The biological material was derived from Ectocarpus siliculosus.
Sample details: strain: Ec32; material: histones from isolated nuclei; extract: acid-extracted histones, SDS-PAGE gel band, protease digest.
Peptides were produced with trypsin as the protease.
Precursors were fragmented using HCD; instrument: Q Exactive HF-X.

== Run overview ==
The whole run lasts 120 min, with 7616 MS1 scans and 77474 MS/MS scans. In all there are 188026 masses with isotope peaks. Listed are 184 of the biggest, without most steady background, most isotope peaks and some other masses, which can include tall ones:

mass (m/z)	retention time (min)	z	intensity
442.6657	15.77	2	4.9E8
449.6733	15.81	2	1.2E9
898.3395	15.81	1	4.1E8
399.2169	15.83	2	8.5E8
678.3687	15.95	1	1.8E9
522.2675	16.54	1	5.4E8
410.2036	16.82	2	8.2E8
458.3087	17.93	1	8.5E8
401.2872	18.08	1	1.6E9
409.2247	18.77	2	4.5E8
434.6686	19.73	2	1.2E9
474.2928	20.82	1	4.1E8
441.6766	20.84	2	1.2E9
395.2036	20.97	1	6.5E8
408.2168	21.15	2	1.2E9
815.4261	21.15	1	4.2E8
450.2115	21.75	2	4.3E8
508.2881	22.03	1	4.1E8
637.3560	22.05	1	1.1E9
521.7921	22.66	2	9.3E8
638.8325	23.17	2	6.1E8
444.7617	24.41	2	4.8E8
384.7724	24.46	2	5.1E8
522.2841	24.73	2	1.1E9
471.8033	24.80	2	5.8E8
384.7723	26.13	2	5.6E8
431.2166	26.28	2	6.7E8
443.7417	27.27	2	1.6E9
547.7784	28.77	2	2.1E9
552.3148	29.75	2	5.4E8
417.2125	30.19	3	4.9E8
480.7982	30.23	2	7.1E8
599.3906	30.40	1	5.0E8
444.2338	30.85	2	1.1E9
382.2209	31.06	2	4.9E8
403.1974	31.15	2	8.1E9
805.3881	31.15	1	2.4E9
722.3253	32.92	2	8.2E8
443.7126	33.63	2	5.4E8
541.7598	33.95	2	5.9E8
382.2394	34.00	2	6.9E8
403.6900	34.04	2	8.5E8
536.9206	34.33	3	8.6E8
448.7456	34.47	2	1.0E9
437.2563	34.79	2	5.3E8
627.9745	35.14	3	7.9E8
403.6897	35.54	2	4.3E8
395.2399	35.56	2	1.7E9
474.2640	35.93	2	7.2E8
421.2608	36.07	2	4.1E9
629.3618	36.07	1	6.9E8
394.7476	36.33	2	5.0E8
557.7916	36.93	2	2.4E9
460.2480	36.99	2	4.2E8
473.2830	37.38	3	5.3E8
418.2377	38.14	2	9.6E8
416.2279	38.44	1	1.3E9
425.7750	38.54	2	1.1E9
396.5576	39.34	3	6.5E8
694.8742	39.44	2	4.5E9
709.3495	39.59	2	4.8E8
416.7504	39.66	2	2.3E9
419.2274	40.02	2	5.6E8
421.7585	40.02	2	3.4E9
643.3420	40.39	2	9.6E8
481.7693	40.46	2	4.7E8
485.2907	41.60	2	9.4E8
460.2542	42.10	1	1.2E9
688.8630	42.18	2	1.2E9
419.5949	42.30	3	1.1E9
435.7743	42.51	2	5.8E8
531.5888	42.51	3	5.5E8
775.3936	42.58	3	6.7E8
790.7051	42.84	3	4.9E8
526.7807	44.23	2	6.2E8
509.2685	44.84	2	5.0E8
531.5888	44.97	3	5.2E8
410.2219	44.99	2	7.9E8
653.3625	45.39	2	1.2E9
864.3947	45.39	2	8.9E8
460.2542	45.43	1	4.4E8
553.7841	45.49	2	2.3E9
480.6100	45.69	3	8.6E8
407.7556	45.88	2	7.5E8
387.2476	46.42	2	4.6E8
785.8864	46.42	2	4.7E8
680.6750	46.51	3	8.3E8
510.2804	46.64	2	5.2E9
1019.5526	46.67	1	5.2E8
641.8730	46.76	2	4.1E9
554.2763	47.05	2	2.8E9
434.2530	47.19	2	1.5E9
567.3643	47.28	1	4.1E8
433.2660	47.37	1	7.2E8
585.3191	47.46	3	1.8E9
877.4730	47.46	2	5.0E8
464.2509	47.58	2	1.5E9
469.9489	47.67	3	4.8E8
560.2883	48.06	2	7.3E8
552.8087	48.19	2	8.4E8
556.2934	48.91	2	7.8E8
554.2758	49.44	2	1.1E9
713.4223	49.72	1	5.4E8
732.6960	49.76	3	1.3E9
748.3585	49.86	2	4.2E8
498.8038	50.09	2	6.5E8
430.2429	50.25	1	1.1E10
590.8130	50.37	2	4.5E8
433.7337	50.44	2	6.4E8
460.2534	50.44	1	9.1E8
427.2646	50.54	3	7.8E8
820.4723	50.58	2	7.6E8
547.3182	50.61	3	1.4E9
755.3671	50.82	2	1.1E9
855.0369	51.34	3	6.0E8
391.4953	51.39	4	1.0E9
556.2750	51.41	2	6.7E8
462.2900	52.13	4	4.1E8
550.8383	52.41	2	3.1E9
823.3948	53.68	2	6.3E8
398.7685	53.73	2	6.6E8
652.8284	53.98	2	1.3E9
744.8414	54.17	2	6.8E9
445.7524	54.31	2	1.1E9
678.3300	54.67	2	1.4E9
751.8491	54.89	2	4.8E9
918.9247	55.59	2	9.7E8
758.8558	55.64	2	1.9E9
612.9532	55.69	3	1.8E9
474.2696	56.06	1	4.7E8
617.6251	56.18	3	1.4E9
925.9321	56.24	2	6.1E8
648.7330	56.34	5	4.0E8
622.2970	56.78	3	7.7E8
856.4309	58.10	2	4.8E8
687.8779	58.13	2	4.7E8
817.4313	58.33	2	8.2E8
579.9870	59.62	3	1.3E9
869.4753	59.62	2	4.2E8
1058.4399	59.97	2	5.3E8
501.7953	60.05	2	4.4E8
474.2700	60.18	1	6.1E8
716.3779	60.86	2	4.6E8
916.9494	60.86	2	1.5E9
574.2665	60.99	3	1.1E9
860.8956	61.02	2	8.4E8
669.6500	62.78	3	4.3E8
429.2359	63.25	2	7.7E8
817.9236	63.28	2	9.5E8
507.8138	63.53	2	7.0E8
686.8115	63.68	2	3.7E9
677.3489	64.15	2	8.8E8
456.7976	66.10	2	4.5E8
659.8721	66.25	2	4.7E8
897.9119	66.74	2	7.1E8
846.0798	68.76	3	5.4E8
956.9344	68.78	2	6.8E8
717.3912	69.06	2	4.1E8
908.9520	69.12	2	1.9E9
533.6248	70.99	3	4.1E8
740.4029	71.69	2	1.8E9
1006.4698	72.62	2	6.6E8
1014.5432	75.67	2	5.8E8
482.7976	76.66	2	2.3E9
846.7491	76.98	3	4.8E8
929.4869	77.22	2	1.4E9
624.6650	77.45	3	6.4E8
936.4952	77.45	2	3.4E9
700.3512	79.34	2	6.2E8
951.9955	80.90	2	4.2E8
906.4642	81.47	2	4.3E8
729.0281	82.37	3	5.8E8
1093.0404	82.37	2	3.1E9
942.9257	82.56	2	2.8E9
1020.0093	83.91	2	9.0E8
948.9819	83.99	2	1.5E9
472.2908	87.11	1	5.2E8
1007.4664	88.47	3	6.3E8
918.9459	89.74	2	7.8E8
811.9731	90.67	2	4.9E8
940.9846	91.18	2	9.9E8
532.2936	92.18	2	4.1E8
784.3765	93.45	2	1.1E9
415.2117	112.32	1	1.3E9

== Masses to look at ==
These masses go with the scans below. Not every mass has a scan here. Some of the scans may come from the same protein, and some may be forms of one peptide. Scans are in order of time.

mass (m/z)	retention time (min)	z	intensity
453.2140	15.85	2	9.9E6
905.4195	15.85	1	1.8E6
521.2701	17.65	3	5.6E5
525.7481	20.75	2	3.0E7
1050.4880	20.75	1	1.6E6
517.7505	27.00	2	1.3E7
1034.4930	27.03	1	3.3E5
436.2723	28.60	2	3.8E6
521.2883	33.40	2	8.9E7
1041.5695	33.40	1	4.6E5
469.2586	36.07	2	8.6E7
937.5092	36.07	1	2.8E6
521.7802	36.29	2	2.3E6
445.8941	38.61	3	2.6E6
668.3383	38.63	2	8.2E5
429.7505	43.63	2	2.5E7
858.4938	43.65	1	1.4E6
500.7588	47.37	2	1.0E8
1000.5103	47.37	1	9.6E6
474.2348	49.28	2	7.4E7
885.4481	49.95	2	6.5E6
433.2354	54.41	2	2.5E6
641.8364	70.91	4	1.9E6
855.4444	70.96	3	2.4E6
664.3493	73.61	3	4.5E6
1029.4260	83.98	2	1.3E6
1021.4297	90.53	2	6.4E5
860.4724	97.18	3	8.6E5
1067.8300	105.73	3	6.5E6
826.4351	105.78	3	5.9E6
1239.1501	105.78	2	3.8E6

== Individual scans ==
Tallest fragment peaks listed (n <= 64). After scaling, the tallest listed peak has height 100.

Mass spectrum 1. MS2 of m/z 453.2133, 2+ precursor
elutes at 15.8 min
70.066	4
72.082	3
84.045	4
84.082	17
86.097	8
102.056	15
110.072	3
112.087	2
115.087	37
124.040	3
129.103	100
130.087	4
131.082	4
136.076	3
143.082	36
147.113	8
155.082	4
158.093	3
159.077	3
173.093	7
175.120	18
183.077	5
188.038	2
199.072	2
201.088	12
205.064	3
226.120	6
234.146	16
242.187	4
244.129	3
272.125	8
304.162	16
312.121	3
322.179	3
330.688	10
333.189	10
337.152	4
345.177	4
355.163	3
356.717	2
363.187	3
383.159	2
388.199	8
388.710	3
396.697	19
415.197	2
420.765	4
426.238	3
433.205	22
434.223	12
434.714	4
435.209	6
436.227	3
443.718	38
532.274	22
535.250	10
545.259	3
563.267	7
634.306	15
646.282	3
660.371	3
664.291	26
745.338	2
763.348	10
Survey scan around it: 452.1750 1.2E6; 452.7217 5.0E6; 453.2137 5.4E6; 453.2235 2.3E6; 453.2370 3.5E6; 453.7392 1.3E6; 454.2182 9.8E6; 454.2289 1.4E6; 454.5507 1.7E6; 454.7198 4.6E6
Peak annotations:
147.113 → y1 +K
234.146 → y2 +S
363.187 → y3 +E
434.223 → y4 +A
563.267 → y5 +E
634.306 → y6 +A
763.348 → y7 +E
143.082 → b2 +AA
272.125 → b3 +E
129.103 → y1-H2O
130.087 → y1-NH3
345.177 → y3-H2O
545.259 → y5-H2O
745.338 → y7-H2O
115.087 → a2
244.129 → a3
84.045 → immonium E-H2O
84.082 → immonium K-NH3
102.056 → immonium E
Call: AAEAEAESK
Estimated confidence: near certain, 99%
Other contenders: n/a
Protein: Flagellar associated protein (Esi_0126_0019, D8LDT0)

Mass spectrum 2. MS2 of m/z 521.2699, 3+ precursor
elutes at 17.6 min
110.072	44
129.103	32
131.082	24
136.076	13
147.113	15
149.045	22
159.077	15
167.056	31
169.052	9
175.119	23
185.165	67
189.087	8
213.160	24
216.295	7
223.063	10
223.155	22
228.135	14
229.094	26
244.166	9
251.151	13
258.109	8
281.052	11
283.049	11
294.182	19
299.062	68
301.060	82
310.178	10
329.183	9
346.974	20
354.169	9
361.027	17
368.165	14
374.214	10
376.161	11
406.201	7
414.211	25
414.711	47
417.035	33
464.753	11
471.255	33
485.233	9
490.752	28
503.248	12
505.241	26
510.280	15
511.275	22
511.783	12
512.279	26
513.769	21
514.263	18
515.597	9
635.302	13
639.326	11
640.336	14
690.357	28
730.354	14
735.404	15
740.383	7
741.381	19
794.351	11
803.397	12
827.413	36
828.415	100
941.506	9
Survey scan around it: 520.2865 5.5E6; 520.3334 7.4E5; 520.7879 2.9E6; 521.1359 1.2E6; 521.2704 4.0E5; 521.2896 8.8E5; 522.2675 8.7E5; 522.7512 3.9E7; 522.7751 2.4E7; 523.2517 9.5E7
Peak annotations:
175.119 → y1 +R
690.357 → y7
827.413 → y8 +H
414.211 → y8^2+
639.326 → y13^2+
510.280 → b5
515.597 → prec-NH3^3+
110.072 → immonium H
Call: RQPAGPQHGSVNSAR
Estimated confidence: very likely, 90%
Other contenders: n/a
Protein: WW domain-containing protein (Esi_0024_0029, D8LJ33)

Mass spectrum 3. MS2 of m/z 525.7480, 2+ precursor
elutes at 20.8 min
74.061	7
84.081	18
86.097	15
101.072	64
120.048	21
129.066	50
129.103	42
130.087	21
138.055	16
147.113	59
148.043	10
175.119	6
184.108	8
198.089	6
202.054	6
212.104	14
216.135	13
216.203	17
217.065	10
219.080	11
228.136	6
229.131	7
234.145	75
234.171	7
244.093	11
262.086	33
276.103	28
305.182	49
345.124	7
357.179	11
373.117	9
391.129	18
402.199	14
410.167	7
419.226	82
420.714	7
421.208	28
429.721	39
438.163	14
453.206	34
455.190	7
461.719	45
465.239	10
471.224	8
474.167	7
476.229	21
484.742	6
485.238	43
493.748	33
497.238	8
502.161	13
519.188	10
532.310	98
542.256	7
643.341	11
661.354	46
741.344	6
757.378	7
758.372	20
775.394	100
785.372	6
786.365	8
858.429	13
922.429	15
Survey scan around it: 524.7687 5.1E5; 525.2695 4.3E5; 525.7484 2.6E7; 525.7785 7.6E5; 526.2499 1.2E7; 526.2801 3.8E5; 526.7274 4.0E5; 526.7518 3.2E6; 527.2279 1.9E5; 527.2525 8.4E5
Peak annotations:
147.113 → y1 +K
234.145 → y2 +S
305.182 → y3 +A
419.226 → y4 +N
532.310 → y5 +I
661.354 → y6 +E
775.394 → y7 +N
922.429 → y8 +M[Oxidation]
461.719 → y8^2+
497.238 → y9^2+ +A
129.066 → b2 +GA
276.103 → b3 +M[Oxidation]
519.188 → b5 +NE
129.103 → y1-H2O
130.087 → y1-NH3
216.135 → y2-H2O
402.199 → y4-NH3
643.341 → y6-H2O
757.378 → y7-H2O
758.372 → y7-NH3
858.429 → y8-CH4SO
429.721 → y8-CH4SO^2+
453.206 → y8-NH3^2+
465.239 → y9-CH4SO^2+
212.104 → b3-CH4SO
373.117 → b4-NH3
455.190 → b5-CH4SO
502.161 → b5-NH3
101.072 → a2
493.748 → prec-CH4SO^2+
219.080 → int(AM[Oxidation])
228.136 → int(IN)
244.093 → int(NE)
262.086 → int(M[Oxidation]N)
357.179 → int(NEI)
391.129 → int(M[Oxidation]NE)
84.081 → immonium K-NH3
86.097 → immonium L/I
Call: GAM[Oxidation]NEINASK
Estimated confidence: near certain, 99%
Other contenders: n/a
Protein: Flagellar associated protein (Esi_0126_0019, D8LDT0)

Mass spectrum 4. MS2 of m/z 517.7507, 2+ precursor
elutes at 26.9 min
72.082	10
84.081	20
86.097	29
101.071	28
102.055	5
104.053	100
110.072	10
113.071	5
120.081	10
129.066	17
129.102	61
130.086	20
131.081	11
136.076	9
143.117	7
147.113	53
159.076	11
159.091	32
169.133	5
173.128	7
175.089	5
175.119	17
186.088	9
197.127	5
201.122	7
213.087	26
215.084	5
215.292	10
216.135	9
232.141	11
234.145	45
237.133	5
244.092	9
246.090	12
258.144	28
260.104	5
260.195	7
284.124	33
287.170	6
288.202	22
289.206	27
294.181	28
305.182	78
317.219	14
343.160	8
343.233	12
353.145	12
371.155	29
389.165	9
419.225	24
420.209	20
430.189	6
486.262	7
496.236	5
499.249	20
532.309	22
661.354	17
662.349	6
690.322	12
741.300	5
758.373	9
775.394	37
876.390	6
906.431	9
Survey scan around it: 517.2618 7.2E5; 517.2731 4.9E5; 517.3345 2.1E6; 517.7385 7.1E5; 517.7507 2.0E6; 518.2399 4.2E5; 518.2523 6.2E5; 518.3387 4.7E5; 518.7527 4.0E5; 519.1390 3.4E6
Relative to scan 3, this peptide measures about 15.99 Da lighter. Recurring here: scan 3's b2, y1, y2, y3, y4, y5, y6 and y7. Moved by the same mass: scan 3's b3 to 260.104, y8 to 906.431.
Peak annotations:
147.113 → y1 +K
234.145 → y2 +S
305.182 → y3 +A
419.225 → y4 +N
532.309 → y5 +I
661.354 → y6 +E
775.394 → y7 +N
906.431 → y8 +M
129.066 → b2 +GA
260.104 → b3 +M
129.102 → y1-H2O
130.086 → y1-NH3
216.135 → y2-H2O
287.170 → y3-H2O
258.144 → y5-NH3^2+
758.373 → y7-NH3
101.071 → a2
131.081 → int(AS-CO)
159.076 → int(AS)
186.088 → int(NA)
244.092 → int(NE)
246.090 → int(MN)
84.081 → immonium K-NH3
86.097 → immonium L/I
102.055 → immonium E
104.053 → immonium M
Call: GAMNEINASK
Estimated confidence: near certain, 99%
Other contenders: n/a
Protein: Flagellar associated protein (Esi_0126_0019, D8LDT0)

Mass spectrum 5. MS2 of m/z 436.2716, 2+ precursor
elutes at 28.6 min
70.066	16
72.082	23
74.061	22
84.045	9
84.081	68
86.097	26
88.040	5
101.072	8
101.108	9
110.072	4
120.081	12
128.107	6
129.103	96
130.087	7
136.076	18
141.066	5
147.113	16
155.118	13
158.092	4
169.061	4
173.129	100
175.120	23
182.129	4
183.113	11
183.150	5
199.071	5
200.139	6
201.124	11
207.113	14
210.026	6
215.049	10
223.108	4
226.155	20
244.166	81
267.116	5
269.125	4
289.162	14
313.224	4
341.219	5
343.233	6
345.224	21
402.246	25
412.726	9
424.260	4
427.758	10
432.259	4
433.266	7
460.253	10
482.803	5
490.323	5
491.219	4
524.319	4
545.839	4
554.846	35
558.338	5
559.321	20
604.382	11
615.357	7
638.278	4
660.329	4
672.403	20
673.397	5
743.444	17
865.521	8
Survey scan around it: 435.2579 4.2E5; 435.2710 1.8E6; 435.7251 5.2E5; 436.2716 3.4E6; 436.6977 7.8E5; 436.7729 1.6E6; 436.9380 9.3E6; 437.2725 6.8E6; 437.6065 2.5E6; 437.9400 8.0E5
Peak annotations:
175.120 → y1 +R
345.224 → y3 +GL
460.253 → y4 +D
559.321 → y5 +V
672.403 → y6 +I
743.444 → y7 +A
200.139 → b2 +KA
313.224 → b3 +I
158.092 → y1-NH3
182.129 → b2-H2O
183.113 → b2-NH3
101.108 → a1
427.758 → prec-NH3^2+
72.082 → immonium V
84.081 → immonium K-NH3
86.097 → immonium L/I
88.040 → immonium D
Call: KAIVDGLR
Estimated confidence: near certain, 99%
Other contenders: n/a
Protein: Flagellar associated protein (Esi_0126_0019, D8LDT0)

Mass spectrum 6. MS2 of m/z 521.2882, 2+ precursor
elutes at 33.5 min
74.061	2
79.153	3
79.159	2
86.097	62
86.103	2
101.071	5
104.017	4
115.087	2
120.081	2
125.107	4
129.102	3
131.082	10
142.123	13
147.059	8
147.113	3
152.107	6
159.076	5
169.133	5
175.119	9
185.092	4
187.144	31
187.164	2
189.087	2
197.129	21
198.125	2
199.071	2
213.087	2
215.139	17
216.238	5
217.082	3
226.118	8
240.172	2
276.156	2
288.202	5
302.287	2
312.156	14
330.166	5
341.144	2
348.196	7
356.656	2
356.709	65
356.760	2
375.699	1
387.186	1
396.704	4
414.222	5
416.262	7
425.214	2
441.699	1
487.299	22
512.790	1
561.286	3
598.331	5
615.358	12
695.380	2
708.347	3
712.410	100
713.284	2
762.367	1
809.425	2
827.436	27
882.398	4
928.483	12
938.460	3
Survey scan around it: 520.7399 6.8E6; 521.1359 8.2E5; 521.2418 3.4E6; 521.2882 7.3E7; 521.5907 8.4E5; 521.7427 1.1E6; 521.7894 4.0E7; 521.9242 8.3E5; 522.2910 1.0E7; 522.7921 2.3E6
Peak annotations:
175.119 → y1 +R
288.202 → y2 +I
416.262 → y3 +Q
487.299 → y4 +A
615.358 → y5 +Q
712.410 → y6 +P
356.709 → y6^2+
827.436 → y7 +D
414.222 → y7^2+
928.483 → y8 +T
215.139 → b2 +LT
330.166 → b3 +D
598.331 → y5-NH3
695.380 → y6-NH3
348.196 → y6-NH3^2+
809.425 → y7-H2O
197.129 → b2-H2O
312.156 → b3-H2O
187.144 → a2
185.092 → int(DP-CO)
189.087 → int(TD-CO)
198.125 → int(PQ-CO)
199.071 → int(TD-H2O)
213.087 → int(DP)
217.082 → int(TD)
226.118 → int(PQ)
341.144 → int(DPQ)
425.214 → int(PQAQ)
74.061 → immonium T
86.097 → immonium L/I
101.071 → immonium Q
Call: LTDPQAQIR
Estimated confidence: near certain, 99%
Other contenders: n/a
Protein: Flagellar associated protein (Esi_0126_0019, D8LDT0)

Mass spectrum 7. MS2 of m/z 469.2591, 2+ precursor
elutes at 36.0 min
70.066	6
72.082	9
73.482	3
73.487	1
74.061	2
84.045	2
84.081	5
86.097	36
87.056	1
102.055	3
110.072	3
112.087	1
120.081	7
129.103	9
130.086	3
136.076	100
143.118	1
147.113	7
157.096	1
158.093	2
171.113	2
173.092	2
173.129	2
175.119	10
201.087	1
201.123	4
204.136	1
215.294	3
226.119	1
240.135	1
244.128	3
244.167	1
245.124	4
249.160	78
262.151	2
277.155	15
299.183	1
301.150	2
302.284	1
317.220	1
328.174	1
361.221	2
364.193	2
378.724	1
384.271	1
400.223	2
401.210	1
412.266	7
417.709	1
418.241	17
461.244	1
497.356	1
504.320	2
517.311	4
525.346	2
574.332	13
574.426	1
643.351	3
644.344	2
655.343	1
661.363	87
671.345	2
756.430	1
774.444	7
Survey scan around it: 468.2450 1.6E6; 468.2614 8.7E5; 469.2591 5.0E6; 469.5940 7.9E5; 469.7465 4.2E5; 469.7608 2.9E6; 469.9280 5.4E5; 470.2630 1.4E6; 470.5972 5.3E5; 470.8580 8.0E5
Peak annotations:
175.119 → y1 +R
262.151 → y2 +S
361.221 → y3 +V
418.241 → y4 +G
517.311 → y5 +V
574.332 → y6 +G
661.363 → y7 +S
774.444 → y8 +L
277.155 → b2 +YL
158.093 → y1-NH3
245.124 → y2-NH3
401.210 → y4-NH3
643.351 → y7-H2O
756.430 → y8-H2O
378.724 → y8-H2O^2+
249.160 → a2
129.103 → int(GV-CO)
157.096 → int(GV)
173.129 → int(LS-CO)
201.123 → int(LS)
226.119 → int(SGV-H2O)
244.128 → int(SGV)
301.150 → int(SGVG)
72.082 → immonium V
86.097 → immonium L/I
112.087 → immonium R-NH3
136.076 → immonium Y
Call: YLSGVGVSR
Estimated confidence: near certain, 99%
Other contenders: n/a
Protein: Flagellar associated protein (Esi_0126_0019, D8LDT0)

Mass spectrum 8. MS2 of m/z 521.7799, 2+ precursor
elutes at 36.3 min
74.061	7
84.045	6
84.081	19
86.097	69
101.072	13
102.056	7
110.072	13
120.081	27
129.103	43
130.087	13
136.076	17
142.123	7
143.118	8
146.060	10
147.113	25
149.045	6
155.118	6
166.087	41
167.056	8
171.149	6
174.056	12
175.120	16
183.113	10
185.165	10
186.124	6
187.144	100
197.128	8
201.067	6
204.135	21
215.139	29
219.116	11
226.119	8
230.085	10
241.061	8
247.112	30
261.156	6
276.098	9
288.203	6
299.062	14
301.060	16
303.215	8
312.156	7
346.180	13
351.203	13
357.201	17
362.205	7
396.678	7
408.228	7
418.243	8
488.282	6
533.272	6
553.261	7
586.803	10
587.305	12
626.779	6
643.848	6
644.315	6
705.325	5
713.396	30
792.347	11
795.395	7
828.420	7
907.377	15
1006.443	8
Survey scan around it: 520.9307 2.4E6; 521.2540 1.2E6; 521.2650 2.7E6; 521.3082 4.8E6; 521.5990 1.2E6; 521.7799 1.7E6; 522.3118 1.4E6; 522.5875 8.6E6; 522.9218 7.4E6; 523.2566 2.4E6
Relative to scan 6, the neutral mass is about 0.98 Da heavier. Shared peaks include that scan's b2, y1 and y2. Moved by the same mass, divided by the ion's charge: scan 6's y4 to 488.282, y6 to 713.396, y6^2+ to 357.201, y7 to 828.420.
Peak annotations:
175.120 → y1 +R
288.203 → y2 +I
488.282 → y4 +AQ[Deamidated]
713.396 → y6 +PQ
357.201 → y6^2+
828.420 → y7 +D
215.139 → b2 +LT
197.128 → b2-H2O
312.156 → b3-H2O
187.144 → a2
74.061 → immonium T
84.045 → immonium Q-NH3
86.097 → immonium L/I
101.072 → immonium Q
Call: LTDPQAQ[Deamidated]IR
Estimated confidence: very likely, 95%
Other contenders: n/a
Protein: Flagellar associated protein (Esi_0126_0019, D8LDT0)

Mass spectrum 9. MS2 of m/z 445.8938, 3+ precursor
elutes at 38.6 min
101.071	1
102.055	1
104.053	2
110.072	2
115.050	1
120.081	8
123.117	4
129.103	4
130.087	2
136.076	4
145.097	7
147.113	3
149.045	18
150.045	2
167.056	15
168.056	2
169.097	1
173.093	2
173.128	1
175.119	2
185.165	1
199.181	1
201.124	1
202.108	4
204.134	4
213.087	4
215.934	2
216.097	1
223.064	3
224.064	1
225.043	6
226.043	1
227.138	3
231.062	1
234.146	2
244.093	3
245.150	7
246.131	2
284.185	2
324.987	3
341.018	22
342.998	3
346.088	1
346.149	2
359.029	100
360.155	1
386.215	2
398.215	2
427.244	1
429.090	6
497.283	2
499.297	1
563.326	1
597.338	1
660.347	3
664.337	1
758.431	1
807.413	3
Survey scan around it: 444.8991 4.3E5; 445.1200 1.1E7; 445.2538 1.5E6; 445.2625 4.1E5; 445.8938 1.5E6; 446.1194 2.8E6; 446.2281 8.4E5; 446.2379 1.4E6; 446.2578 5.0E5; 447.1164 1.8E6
Peak annotations:
147.113 → y1 +K
398.215 → y3 +NH
497.283 → y4 +V
660.347 → y5 +Y
807.413 → y6 +F
173.093 → b2 +TA
129.103 → y1-H2O
130.087 → y1-NH3
145.097 → a2
102.055 → immonium E
110.072 → immonium H
120.081 → immonium F
136.076 → immonium Y
Call: TAGGEIFYVNHK
Estimated confidence: very likely, 90%
Other contenders: n/a
Protein: WW domain-containing protein (Esi_0024_0029, D8LJ33)

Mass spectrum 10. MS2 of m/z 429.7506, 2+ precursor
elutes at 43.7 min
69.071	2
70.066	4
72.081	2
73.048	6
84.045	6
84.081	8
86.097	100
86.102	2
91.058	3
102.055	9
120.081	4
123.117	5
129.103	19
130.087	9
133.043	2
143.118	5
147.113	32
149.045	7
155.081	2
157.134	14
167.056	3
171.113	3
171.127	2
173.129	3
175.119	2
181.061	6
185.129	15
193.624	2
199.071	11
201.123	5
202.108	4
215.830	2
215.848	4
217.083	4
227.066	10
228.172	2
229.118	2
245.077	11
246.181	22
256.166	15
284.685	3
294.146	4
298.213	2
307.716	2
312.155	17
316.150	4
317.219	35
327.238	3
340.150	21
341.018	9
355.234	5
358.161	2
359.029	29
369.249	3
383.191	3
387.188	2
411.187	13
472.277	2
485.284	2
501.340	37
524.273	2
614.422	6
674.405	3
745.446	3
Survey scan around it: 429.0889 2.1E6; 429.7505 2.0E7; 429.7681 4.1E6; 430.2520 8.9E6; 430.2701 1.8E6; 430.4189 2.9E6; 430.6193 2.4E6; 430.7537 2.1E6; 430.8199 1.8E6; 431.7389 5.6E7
Peak annotations:
147.113 → y1 +K
246.181 → y2 +V
317.219 → y3 +A
501.340 → y5 +AI
614.422 → y6 +I
307.716 → y6^2+
245.077 → b2 +ED
358.161 → b3 +I
129.103 → y1-H2O
130.087 → y1-NH3
228.172 → y2-H2O
227.066 → b2-H2O
340.150 → b3-H2O
411.187 → b4-H2O
524.273 → b5-H2O
102.055 → a1
217.083 → a2
143.118 → int(AV-CO)
157.134 → int(IA-CO)
171.113 → int(AV)
185.129 → int(IA)
201.123 → int(DI-CO)
229.118 → int(DI)
256.166 → int(AIA)
298.213 → int(IAI)
355.234 → int(AIAV)
369.249 → int(IAIA)
72.081 → immonium V
84.045 → immonium E-H2O
84.081 → immonium K-NH3
86.097 → immonium L/I
Call: EDIAIAVK
Estimated confidence: near certain, 99%
Other contenders: n/a
Protein: Flagellar associated protein (Esi_0126_0019, D8LDT0)

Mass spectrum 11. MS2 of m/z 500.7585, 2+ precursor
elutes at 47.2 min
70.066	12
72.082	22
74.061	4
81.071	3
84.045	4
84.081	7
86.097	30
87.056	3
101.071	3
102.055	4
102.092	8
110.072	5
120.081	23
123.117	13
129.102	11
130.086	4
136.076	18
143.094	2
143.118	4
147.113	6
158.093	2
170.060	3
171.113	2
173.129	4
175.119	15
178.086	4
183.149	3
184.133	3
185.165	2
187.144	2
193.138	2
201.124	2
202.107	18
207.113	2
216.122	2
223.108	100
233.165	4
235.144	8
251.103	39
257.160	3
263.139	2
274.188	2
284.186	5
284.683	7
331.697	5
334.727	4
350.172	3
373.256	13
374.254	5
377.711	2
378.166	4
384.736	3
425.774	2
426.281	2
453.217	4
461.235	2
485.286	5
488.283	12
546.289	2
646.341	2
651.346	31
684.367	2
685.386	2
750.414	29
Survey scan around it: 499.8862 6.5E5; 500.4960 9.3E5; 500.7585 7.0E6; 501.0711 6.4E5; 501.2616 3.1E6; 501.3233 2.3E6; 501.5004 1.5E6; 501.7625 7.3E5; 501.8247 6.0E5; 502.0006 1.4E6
Peak annotations:
175.119 → y1 +R
274.188 → y2 +V
373.256 → y3 +V
488.283 → y4 +D
651.346 → y5 +Y
750.414 → y6 +V
251.103 → b2 +SY
350.172 → b3 +V
158.093 → y1-NH3
257.160 → y2-NH3
223.108 → a2
235.144 → int(YV-CO)
263.139 → int(YV)
378.166 → int(VYD)
72.082 → immonium V
136.076 → immonium Y
Call: SYVYDVVR
Estimated confidence: near certain, 99%
Other contenders: n/a
Protein: Flagellar associated protein (Esi_0126_0019, D8LDT0)

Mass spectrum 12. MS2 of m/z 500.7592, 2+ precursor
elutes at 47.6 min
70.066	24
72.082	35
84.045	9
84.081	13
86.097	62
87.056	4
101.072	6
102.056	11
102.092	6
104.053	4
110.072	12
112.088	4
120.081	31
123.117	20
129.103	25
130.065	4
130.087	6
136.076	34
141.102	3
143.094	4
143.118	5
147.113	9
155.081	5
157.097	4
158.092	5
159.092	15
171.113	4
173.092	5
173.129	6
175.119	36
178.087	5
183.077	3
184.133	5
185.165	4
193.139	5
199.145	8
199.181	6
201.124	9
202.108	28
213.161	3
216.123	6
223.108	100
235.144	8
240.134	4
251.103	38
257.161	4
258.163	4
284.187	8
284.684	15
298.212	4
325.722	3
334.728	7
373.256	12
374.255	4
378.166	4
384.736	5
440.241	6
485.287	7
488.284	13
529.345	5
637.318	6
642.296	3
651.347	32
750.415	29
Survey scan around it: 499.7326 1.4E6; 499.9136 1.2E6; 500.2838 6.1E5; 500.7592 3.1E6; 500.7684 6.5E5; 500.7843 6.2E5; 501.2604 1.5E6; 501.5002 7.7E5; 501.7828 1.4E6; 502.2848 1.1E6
The same precursor as scan 11 and at about the same time. Shared peaks include scan 11's b2, y1, y3, y4, y5 and y6.
Peak annotations:
175.119 → y1 +R
373.256 → y3 +VV
488.284 → y4 +D
651.347 → y5 +Y
750.415 → y6 +V
251.103 → b2 +SY
158.092 → y1-NH3
257.161 → y2-NH3
223.108 → a2
199.145 → int(VV)
378.166 → int(VYD)
72.082 → immonium V
112.088 → immonium R-NH3
136.076 → immonium Y
Call: SYVYDVVR
Estimated confidence: near certain, 99%
Other contenders: n/a
Protein: Flagellar associated protein (Esi_0126_0019, D8LDT0)

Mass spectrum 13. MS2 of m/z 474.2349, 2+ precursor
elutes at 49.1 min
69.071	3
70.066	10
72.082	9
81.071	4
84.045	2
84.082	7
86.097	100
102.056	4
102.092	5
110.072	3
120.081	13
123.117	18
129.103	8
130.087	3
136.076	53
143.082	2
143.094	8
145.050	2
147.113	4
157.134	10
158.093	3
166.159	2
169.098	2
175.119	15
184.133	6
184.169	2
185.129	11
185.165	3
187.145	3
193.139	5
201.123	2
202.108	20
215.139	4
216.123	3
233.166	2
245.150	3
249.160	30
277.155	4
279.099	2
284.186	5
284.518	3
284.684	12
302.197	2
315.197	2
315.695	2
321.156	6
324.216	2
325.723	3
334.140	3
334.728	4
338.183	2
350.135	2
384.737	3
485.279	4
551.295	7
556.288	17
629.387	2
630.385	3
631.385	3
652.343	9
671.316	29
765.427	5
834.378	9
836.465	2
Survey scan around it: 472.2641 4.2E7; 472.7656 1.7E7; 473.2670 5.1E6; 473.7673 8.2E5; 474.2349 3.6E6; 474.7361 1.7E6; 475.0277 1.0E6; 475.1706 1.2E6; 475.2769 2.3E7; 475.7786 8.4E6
Peak annotations:
175.119 → y1 +R
338.183 → y2 +Y
556.288 → y4 +AF
671.316 → y5 +D
834.378 → y6 +Y
277.155 → b2 +IY
158.093 → y1-NH3
321.156 → y2-NH3
249.160 → a2
279.099 → int(YD)
334.140 → int(DAF)
350.135 → int(YDA)
86.097 → immonium L/I
120.081 → immonium F
136.076 → immonium Y
Call: IYDAFYR
Estimated confidence: likely, 75%
Other contenders: n/a
Protein: Flagellar associated protein (Esi_0126_0019, D8LDT0), if the peptide is right

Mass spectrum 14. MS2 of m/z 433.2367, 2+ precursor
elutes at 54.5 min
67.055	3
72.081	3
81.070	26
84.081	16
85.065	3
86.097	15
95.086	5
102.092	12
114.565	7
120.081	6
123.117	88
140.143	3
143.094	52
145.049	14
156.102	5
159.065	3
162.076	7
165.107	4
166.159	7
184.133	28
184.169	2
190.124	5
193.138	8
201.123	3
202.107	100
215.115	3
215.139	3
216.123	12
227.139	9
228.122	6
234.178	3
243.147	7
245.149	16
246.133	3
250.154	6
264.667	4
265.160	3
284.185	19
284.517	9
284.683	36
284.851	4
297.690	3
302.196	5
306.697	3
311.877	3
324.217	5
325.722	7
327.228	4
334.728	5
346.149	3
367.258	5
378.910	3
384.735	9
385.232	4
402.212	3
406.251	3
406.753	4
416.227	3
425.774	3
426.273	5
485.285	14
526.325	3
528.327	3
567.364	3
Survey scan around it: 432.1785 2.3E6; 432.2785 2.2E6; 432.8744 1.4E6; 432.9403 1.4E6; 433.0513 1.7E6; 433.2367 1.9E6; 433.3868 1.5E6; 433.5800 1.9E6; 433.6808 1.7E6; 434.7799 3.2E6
Peak annotations: no assignments
Call: no reliable match

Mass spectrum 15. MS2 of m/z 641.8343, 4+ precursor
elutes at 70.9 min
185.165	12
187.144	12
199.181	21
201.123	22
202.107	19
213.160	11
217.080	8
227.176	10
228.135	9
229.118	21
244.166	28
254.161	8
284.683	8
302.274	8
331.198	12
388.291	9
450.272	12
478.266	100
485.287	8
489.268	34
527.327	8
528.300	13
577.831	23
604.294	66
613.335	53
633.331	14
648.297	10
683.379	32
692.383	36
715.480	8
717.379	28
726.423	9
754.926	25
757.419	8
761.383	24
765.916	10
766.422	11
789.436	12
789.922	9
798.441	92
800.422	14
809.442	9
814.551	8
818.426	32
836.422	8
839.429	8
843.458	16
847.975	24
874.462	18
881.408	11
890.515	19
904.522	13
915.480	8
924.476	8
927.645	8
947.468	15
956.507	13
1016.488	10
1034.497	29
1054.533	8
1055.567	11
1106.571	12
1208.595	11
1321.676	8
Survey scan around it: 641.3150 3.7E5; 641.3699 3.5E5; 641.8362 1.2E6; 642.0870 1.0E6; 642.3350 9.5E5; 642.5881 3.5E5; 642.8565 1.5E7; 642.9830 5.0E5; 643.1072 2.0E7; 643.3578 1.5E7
Peak annotations:
244.166 → y2 +PK
331.198 → y3 +S
489.268 → y5 +GT
604.294 → y6 +D
717.379 → y7 +I
818.426 → y8 +T
947.468 → y9 +E
1034.497 → y10 +S
528.300 → b10^2+
577.831 → b11^2+ +V
692.383 → b13^2+ +QT
765.916 → b14^2+ +F
809.442 → b15^2+ +S
924.476 → b17^2+ +ET
800.422 → y8-H2O
1016.488 → y10-H2O
683.379 → b13-H2O^2+
915.480 → b17-H2O^2+
766.422 → b14^2+ 13C
Call: KAIVDGLRDSVQTFSETIDGTSPK
Estimated confidence: near certain, 99%
Other contenders: n/a
Protein: Flagellar associated protein (Esi_0126_0019, D8LDT0)

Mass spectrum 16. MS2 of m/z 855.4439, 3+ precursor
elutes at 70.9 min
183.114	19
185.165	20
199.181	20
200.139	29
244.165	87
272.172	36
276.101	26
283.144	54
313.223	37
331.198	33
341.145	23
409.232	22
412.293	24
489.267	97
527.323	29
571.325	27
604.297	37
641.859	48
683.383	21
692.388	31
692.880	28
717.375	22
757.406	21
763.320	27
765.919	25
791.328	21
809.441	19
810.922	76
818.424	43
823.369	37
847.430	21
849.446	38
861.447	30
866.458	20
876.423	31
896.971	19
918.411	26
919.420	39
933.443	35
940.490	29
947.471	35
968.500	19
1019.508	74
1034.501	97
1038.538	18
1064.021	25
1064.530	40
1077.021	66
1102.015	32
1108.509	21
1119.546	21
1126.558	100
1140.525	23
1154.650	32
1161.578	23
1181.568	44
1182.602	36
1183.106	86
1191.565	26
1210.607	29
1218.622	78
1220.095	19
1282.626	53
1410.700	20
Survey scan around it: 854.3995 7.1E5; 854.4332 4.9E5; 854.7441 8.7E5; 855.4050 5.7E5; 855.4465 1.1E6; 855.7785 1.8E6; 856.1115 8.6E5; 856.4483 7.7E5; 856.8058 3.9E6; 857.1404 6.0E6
Same neutral mass as scan 15, at another charge and at about the same time. Recurring here: scan 15's y2, y3, y5, y6, y7, y8, y9 and y10.
Peak annotations:
244.165 → y2 +PK
331.198 → y3 +S
489.267 → y5 +GT
604.297 → y6 +D
717.375 → y7 +I
818.424 → y8 +T
947.471 → y9 +E
1034.501 → y10 +S
1181.568 → y11 +F
1282.626 → y12 +T
1019.508 → y19^2+
1077.021 → y20^2+ +D
1126.558 → y21^2+ +V
1183.106 → y22^2+ +I
1218.622 → y23^2+ +A
200.139 → b2 +KA
313.223 → b3 +I
412.293 → b4 +V
527.323 → b5 +D
1154.650 → b11
641.859 → b12^2+ +Q
692.388 → b13^2+ +T
765.919 → b14^2+ +F
809.441 → b15^2+ +S
1038.538 → b19^2+
183.114 → b2-NH3
683.383 → b13-H2O^2+
757.406 → b14-NH3^2+
849.446 → prec-H2O^3+
Call: KAIVDGLRDSVQTFSETIDGTSPK
Estimated confidence: near certain, 99%
Other contenders: n/a
Protein: Flagellar associated protein (Esi_0126_0019, D8LDT0)

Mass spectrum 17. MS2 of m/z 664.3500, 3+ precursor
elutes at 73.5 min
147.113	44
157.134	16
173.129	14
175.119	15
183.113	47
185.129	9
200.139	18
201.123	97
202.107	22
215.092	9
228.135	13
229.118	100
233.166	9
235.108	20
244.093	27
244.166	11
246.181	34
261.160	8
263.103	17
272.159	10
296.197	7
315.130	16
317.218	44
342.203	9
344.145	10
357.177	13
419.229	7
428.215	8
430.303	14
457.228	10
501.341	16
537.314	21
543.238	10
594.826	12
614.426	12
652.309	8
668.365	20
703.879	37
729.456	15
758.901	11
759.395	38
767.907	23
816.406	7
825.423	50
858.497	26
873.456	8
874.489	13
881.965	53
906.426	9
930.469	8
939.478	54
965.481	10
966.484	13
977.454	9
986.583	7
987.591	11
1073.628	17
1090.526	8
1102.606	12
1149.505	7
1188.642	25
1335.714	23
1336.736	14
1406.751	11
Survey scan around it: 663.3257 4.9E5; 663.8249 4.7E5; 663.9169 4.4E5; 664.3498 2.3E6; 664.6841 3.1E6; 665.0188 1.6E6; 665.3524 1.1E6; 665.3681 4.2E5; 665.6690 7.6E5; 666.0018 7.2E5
Compared with scan 10, this peptide measures about 1132.54 Da heavier. The peaks in common include scan 10's y1, y2, y3, y5 and y6.
Peak annotations:
147.113 → y1 +K
246.181 → y2 +V
317.218 → y3 +A
430.303 → y4 +I
501.341 → y5 +A
614.426 → y6 +I
729.456 → y7 +D
858.497 → y8 +E
986.583 → y9 +K
1073.628 → y10 +S
537.314 → y10^2+
1188.642 → y11 +D
594.826 → y11^2+
1335.714 → y12 +F
668.365 → y12^2+
1406.751 → y13 +A
703.879 → y13^2+
767.907 → y14^2+ +Q
825.423 → y15^2+ +D
881.965 → y16^2+ +L
939.478 → y17^2+ +D
229.118 → b2 +LD
342.203 → b3 +L
457.228 → b4 +D
758.901 → y14-H2O^2+
759.395 → y14-NH3^2+
873.456 → y16-NH3^2+
930.469 → y17-H2O^2+
201.123 → a2
157.134 → int(IA-CO)
185.129 → int(IA)
235.108 → int(FD-CO)
244.093 → int(DQ)
263.103 → int(FD)
315.130 → int(DQA)
344.145 → int(DLD)
357.177 → int(LDQ)
428.215 → int(LDQA)
Call: LDLDQAFDSKEDIAIAVK
Estimated confidence: near certain, 99%
Other contenders: n/a
Protein: Flagellar associated protein (Esi_0126_0019, D8LDT0)

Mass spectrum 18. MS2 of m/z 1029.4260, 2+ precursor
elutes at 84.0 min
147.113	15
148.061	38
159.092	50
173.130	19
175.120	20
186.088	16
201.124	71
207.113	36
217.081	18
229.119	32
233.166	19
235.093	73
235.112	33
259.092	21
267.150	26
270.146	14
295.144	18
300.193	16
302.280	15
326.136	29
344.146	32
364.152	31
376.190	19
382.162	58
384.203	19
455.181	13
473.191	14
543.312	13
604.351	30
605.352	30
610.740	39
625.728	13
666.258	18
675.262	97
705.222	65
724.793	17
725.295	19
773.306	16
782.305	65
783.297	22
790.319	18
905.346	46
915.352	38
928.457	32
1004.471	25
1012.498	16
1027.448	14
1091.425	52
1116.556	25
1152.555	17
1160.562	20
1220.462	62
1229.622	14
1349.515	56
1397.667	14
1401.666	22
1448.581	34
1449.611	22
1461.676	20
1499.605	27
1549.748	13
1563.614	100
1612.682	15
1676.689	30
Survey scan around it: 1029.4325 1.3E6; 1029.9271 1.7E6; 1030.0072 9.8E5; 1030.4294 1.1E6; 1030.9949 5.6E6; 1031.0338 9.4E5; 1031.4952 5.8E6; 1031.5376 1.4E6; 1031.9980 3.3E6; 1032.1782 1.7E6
Peak annotations:
148.061 → y1 +E
235.093 → y2 +S
382.162 → y3 +F
384.203 → b3 +VFH
790.319 → b7
905.346 → b8 +D
1091.425 → b9 +W
1220.462 → b10 +E
610.740 → b10^2+
1349.515 → b11 +E
675.262 → b11^2+
1448.581 → b12 +V
724.793 → b12^2+
1563.614 → b13 +D
782.305 → b13^2+
1676.689 → b14 +I
217.081 → y2-H2O
364.152 → y3-H2O
666.258 → b11-H2O^2+
1499.605 → b13-CH4SO
773.306 → b13-H2O^2+
201.124 → int(EV-CO)
229.119 → int(EV)
259.092 → int(EE)
326.136 → int(EVD-H2O)
344.146 → int(EVD)
376.190 → int(DIF)
473.191 → int(EEVD)
159.092 → immonium W
725.295 → b12^2+ 13C
Call: VFHSGM[Oxidation]DDWEEVDIFSE
Estimated confidence: near certain, 99%
Other contenders: n/a
Protein: Uncharacterized protein (Esi_0287_0031, D7FV45)

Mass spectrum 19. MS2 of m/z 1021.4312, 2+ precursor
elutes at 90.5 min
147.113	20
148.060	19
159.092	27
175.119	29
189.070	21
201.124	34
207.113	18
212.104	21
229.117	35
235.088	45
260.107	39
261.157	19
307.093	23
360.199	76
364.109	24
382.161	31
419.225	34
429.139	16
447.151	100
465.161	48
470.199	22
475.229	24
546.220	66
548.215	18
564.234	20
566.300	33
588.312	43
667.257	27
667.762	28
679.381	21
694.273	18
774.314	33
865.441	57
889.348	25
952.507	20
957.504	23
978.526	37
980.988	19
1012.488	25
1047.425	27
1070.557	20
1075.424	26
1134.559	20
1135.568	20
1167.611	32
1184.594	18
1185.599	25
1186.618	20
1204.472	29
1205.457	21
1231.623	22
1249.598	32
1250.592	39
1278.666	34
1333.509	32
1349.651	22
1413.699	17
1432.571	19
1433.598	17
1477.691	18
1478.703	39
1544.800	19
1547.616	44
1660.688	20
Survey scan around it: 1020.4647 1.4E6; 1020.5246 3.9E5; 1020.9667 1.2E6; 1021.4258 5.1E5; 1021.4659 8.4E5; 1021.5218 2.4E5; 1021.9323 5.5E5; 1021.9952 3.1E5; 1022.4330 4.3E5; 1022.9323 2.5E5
Against scan 18, the neutral mass is about 15.99 Da lighter. The peaks in common include scan 18's y1, y2 and y3. Shifted by that mass: that scan's b7 to 774.314, b8 to 889.348, b9 to 1075.424, b10 to 1204.472, b11 to 1333.509.
Peak annotations:
148.060 → y1 +E
235.088 → y2 +S
382.161 → y3 +F
774.314 → b7
889.348 → b8 +D
1075.424 → b9 +W
1204.472 → b10 +E
1333.509 → b11 +E
667.257 → b11^2+
1432.571 → b12 +V
1547.616 → b13 +D
1660.688 → b14 +I
1047.425 → a9
159.092 → immonium W
667.762 → b11^2+ 13C
Call: VFHSGMDDWEEVDIFSE
Estimated confidence: near certain, 99%
Other contenders: n/a
Protein: Uncharacterized protein (Esi_0287_0031, D7FV45)

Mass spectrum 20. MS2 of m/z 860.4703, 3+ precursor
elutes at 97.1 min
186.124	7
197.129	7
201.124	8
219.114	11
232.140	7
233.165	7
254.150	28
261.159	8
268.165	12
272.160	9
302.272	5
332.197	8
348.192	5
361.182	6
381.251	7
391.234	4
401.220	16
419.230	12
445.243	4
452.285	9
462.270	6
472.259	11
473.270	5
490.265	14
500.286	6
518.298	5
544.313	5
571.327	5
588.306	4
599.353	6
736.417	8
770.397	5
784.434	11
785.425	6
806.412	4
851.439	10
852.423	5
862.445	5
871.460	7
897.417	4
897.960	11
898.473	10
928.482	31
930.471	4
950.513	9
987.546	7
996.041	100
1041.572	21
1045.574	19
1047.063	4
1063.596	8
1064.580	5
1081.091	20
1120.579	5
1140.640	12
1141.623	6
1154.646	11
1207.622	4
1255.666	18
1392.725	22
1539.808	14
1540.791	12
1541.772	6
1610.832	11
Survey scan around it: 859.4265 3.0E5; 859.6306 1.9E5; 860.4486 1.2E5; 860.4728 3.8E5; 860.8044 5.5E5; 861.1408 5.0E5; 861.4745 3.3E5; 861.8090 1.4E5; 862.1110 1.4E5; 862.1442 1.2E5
Peak annotations:
232.140 → y2 +GR
361.182 → y3 +E
588.306 → y5 +QV
784.434 → y7 +PV
871.460 → y8 +S
928.482 → y9 +G
1041.572 → y10 +I
1140.640 → y11 +V
1255.666 → y12 +D
1392.725 → y13 +H
1539.808 → y14 +F
770.397 → y14^2+
1610.832 → y15 +A
862.445 → y16^2+ +L
996.041 → y19^2+ +PVA
1045.574 → y20^2+ +V
1081.091 → y21^2+ +A
1154.646 → y22^2+ +F
272.160 → b3 +ASL
419.230 → b4 +F
490.265 → b5 +A
254.150 → b3-H2O
401.220 → b4-H2O
472.259 → b5-H2O
571.327 → b6-H2O
987.546 → b20-H2O^2+
391.234 → a4
462.270 → a5
197.129 → int(VP)
201.124 → int(SL)
219.114 → int(FA)
233.165 → int(LF-CO)
261.159 → int(LF)
268.165 → int(AVP)
332.197 → int(LFA)
348.192 → int(SLF)
381.251 → int(PVAL)
452.285 → int(PVALA)
599.353 → int(PVALAF)
Call: ASLFAVPVALAFHDVIGSPVQVEGR
Estimated confidence: near certain, 99%
Other contenders: n/a
Protein: Mitochondrial inner membrane protease subunit 2 (Imp2, D7FXB9)

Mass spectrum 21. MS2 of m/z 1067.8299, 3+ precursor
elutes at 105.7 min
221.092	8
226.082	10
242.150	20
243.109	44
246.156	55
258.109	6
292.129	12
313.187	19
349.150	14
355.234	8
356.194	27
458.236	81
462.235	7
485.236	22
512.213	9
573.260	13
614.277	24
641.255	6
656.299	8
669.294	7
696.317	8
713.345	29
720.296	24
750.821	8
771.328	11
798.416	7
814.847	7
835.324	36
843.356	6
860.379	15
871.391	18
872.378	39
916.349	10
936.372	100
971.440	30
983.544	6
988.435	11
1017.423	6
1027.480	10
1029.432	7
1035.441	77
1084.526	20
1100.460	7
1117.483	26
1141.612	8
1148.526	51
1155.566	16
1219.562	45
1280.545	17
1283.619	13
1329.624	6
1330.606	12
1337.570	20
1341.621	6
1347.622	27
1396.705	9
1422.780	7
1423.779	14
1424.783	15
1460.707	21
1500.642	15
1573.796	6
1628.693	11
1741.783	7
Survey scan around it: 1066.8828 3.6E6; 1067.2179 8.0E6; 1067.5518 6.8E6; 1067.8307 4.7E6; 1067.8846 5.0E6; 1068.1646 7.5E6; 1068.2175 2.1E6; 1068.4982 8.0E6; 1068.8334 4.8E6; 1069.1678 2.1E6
Peak annotations:
246.156 → y2 +AR
458.236 → y4 +PD
573.260 → y5 +D
720.296 → y6 +M[Oxidation]
835.324 → y7 +D
936.372 → y8 +T
1035.441 → y9 +V
1148.526 → y10 +L
1219.562 → y11 +A
1347.622 → y12 +Q
1460.707 → y13 +L
1573.796 → y14 +I
243.109 → b2 +NQ
356.194 → b3 +L
485.236 → b4 +E
614.277 → b5 +E
713.345 → b6 +V
860.379 → b7 +M[Oxidation]
988.435 → b8 +Q
1117.483 → b9 +E
1280.545 → b10 +Y
1337.570 → b11 +G
1500.642 → b12 +Y
1628.693 → b13 +Q
1741.783 → b14 +I
656.299 → y6-CH4SO
771.328 → y7-CH4SO
872.378 → y8-CH4SO
971.440 → y9-CH4SO
1017.423 → y9-H2O
1084.526 → y10-CH4SO
1155.566 → y11-CH4SO
1283.619 → y12-CH4SO
1330.606 → y12-NH3
1396.705 → y13-CH4SO
226.082 → b2-NH3
696.317 → b6-NH3
843.356 → b7-NH3
1100.460 → b9-NH3
221.092 → int(YG)
242.150 → int(QL)
258.109 → int(QE)
292.129 → int(YQ)
313.187 → int(LQA)
349.150 → int(GYQ)
355.234 → int(QIL)
462.235 → int(GYQI)
512.213 → int(YGYQ)
Call: NQLEEVM[Oxidation]QEYGYQILQALVTDM[Oxidation]DPDAR
Estimated confidence: near certain, 99%
Other contenders: n/a
Protein: Flagellar associated protein (Esi_0126_0019, D8LDT0)

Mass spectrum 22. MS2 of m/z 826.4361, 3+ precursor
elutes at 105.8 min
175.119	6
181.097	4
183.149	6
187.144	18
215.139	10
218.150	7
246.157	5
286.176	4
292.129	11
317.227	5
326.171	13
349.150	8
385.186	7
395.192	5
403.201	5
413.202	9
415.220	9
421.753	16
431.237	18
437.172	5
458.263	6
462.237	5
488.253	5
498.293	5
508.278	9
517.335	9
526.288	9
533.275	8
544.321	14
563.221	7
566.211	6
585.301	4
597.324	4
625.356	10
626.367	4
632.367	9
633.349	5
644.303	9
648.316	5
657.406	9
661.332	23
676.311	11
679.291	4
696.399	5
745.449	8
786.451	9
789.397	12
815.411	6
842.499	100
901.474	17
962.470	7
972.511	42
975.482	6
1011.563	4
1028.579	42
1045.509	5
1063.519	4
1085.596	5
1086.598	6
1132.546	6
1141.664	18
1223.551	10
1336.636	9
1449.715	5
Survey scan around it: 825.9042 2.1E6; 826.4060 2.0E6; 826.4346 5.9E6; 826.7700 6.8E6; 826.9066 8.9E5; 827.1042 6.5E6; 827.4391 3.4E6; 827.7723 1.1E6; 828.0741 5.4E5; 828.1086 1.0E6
Peak annotations:
218.150 → y2 +AK
517.335 → y5 +SIV
632.367 → y6 +D
745.449 → y7 +L
842.499 → y8 +P
421.753 → y8^2+
1028.579 → y9 +W
1141.664 → y10 +L
292.129 → b2 +YQ
349.150 → b3 +G
462.237 → b4 +L
533.275 → b5 +A
661.332 → b6 +Q
815.411 → b8 +PG
962.470 → b9 +F
1063.519 → b10 +T
1223.551 → b11 +C[Carbamidomethyl]
1336.636 → b12 +I
1449.715 → b13 +L
644.303 → b6-NH3
1045.509 → b10-H2O
326.171 → int(PLD)
403.201 → int(PGFT)
413.202 → int(PLDS)
415.220 → int(DSIV)
488.253 → int(TC[Carbamidomethyl]IL)
526.288 → int(PLDSI)
625.356 → int(PLDSIV)
676.311 → int(PGFTC[Carbamidomethyl]I)
Call: YQGLAQPGFTC[Carbamidomethyl]ILWPLDSIVAK
Estimated confidence: near certain, 99%
Other contenders: n/a
Protein: Flagellar associated protein (Esi_0126_0019, D8LDT0)

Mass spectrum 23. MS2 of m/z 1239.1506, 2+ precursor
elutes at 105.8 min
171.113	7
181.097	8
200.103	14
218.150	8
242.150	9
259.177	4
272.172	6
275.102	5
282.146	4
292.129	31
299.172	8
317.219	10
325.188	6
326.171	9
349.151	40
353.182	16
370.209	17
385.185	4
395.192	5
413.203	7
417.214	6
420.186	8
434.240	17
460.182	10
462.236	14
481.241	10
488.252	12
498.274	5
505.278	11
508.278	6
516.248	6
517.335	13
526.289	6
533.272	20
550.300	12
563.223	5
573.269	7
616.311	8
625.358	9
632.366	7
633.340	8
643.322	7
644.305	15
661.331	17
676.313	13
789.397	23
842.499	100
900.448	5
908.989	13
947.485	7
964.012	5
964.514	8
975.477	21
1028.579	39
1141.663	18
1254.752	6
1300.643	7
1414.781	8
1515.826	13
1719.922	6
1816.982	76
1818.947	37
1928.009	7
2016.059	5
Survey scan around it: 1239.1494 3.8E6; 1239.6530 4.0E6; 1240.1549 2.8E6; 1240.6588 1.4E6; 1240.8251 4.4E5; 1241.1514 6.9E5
Same neutral mass as scan 22, in a different charge state and at about the same time. Recurring here: that scan's b5, b6, y2, y5, y6, y8, y9 and y10.
Peak annotations:
218.150 → y2 +AK
317.219 → y3 +V
517.335 → y5 +SI
632.366 → y6 +D
842.499 → y8 +PL
1028.579 → y9 +W
1141.663 → y10 +L
1254.752 → y11 +I
1414.781 → y12 +C[Carbamidomethyl]
1515.826 → y13 +T
1719.922 → y15 +GF
1816.982 → y16 +P
908.989 → y16^2+
2016.059 → y18 +AQ
292.129 → b2 +YQ
349.151 → b3 +G
462.236 → b4 +L
533.272 → b5 +A
661.331 → b6 +Q
1928.009 → y17-NH3
964.012 → y17-H2O^2+
964.514 → y17-NH3^2+
275.102 → b2-NH3
516.248 → b5-NH3
643.322 → b6-H2O
644.305 → b6-NH3
434.240 → a4
505.278 → a5
633.340 → a6
171.113 → int(GL)
200.103 → int(AQ)
242.150 → int(GLA)
299.172 → int(QGL)
326.171 → int(PLD)
370.209 → int(QGLA)
413.203 → int(PLDS)
488.252 → int(TC[Carbamidomethyl]IL)
526.289 → int(PLDSI)
625.358 → int(PLDSIV)
676.313 → int(PGFTC[Carbamidomethyl]I)
Call: YQGLAQPGFTC[Carbamidomethyl]ILWPLDSIVAK
Estimated confidence: near certain, 99%
Other contenders: n/a
Protein: Flagellar associated protein (Esi_0126_0019, D8LDT0)

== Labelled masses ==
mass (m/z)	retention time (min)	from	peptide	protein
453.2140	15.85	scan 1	AAEAEAESK	Flagellar associated protein (D8LDT0)
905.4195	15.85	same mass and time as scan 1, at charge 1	AAEAEAESK	Flagellar associated protein (D8LDT0)
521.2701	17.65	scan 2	RQPAGPQHGSVNSAR	WW domain-containing protein (D8LJ33)
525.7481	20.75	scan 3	GAM[Oxidation]NEINASK	Flagellar associated protein (D8LDT0)
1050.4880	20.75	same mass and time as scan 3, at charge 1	GAM[Oxidation]NEINASK	Flagellar associated protein (D8LDT0)
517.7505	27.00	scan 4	GAMNEINASK	Flagellar associated protein (D8LDT0)
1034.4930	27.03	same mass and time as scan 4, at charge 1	GAMNEINASK	Flagellar associated protein (D8LDT0)
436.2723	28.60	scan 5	KAIVDGLR	Flagellar associated protein (D8LDT0)
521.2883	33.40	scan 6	LTDPQAQIR	Flagellar associated protein (D8LDT0)
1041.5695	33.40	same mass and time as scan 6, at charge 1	LTDPQAQIR	Flagellar associated protein (D8LDT0)
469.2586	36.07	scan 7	YLSGVGVSR	Flagellar associated protein (D8LDT0)
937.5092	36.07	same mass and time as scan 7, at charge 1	YLSGVGVSR	Flagellar associated protein (D8LDT0)
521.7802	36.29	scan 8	LTDPQAQ[Deamidated]IR	Flagellar associated protein (D8LDT0)
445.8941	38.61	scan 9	TAGGEIFYVNHK	WW domain-containing protein (D8LJ33)
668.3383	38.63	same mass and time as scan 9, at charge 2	TAGGEIFYVNHK	WW domain-containing protein (D8LJ33)
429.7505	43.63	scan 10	EDIAIAVK	Flagellar associated protein (D8LDT0)
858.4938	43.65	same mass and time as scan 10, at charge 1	EDIAIAVK	Flagellar associated protein (D8LDT0)
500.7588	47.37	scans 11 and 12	SYVYDVVR	Flagellar associated protein (D8LDT0)
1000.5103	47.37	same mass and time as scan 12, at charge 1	SYVYDVVR	Flagellar associated protein (D8LDT0)
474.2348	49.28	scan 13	IYDAFYR (uncertain)	Flagellar associated protein (D8LDT0), if the peptide is right
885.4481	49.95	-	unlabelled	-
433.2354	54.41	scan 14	unlabelled	-
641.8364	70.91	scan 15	KAIVDGLRDSVQTFSETIDGTSPK	Flagellar associated protein (D8LDT0)
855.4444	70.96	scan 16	KAIVDGLRDSVQTFSETIDGTSPK	Flagellar associated protein (D8LDT0)
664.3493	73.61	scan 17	LDLDQAFDSKEDIAIAVK	Flagellar associated protein (D8LDT0)
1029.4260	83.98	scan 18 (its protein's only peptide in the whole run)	VFHSGM[Oxidation]DDWEEVDIFSE	Uncharacterized protein (D7FV45) (rests on one peptide)
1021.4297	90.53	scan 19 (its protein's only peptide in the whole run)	VFHSGMDDWEEVDIFSE	Uncharacterized protein (D7FV45) (rests on one peptide)
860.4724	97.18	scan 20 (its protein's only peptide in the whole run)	ASLFAVPVALAFHDVIGSPVQVEGR	Imp2 (rests on one peptide)
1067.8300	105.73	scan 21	NQLEEVM[Oxidation]QEYGYQILQALVTDM[Oxidation]DPDAR	Flagellar associated protein (D8LDT0)
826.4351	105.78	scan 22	YQGLAQPGFTC[Carbamidomethyl]ILWPLDSIVAK	Flagellar associated protein (D8LDT0)
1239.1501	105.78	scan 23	YQGLAQPGFTC[Carbamidomethyl]ILWPLDSIVAK	Flagellar associated protein (D8LDT0)

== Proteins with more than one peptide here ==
- Scans 1, 3, 4, 5, 6, 7, 8, 10, 11, 12, 15, 16, 17, 21, 22 and 23: 11 peptides of Flagellar associated protein (Esi_0126_0019, D8LDT0). These scans cover residues 93-114, 158-174, 180-224, 227-236, 256-273 and 276-299 of its 364 residues. Scan 13 may belong here too.
- Scans 2 and 9: 2 peptides of WW domain-containing protein (Esi_0024_0029, D8LJ33). These scans cover residues 215-229 and 275-286 of its 827 residues.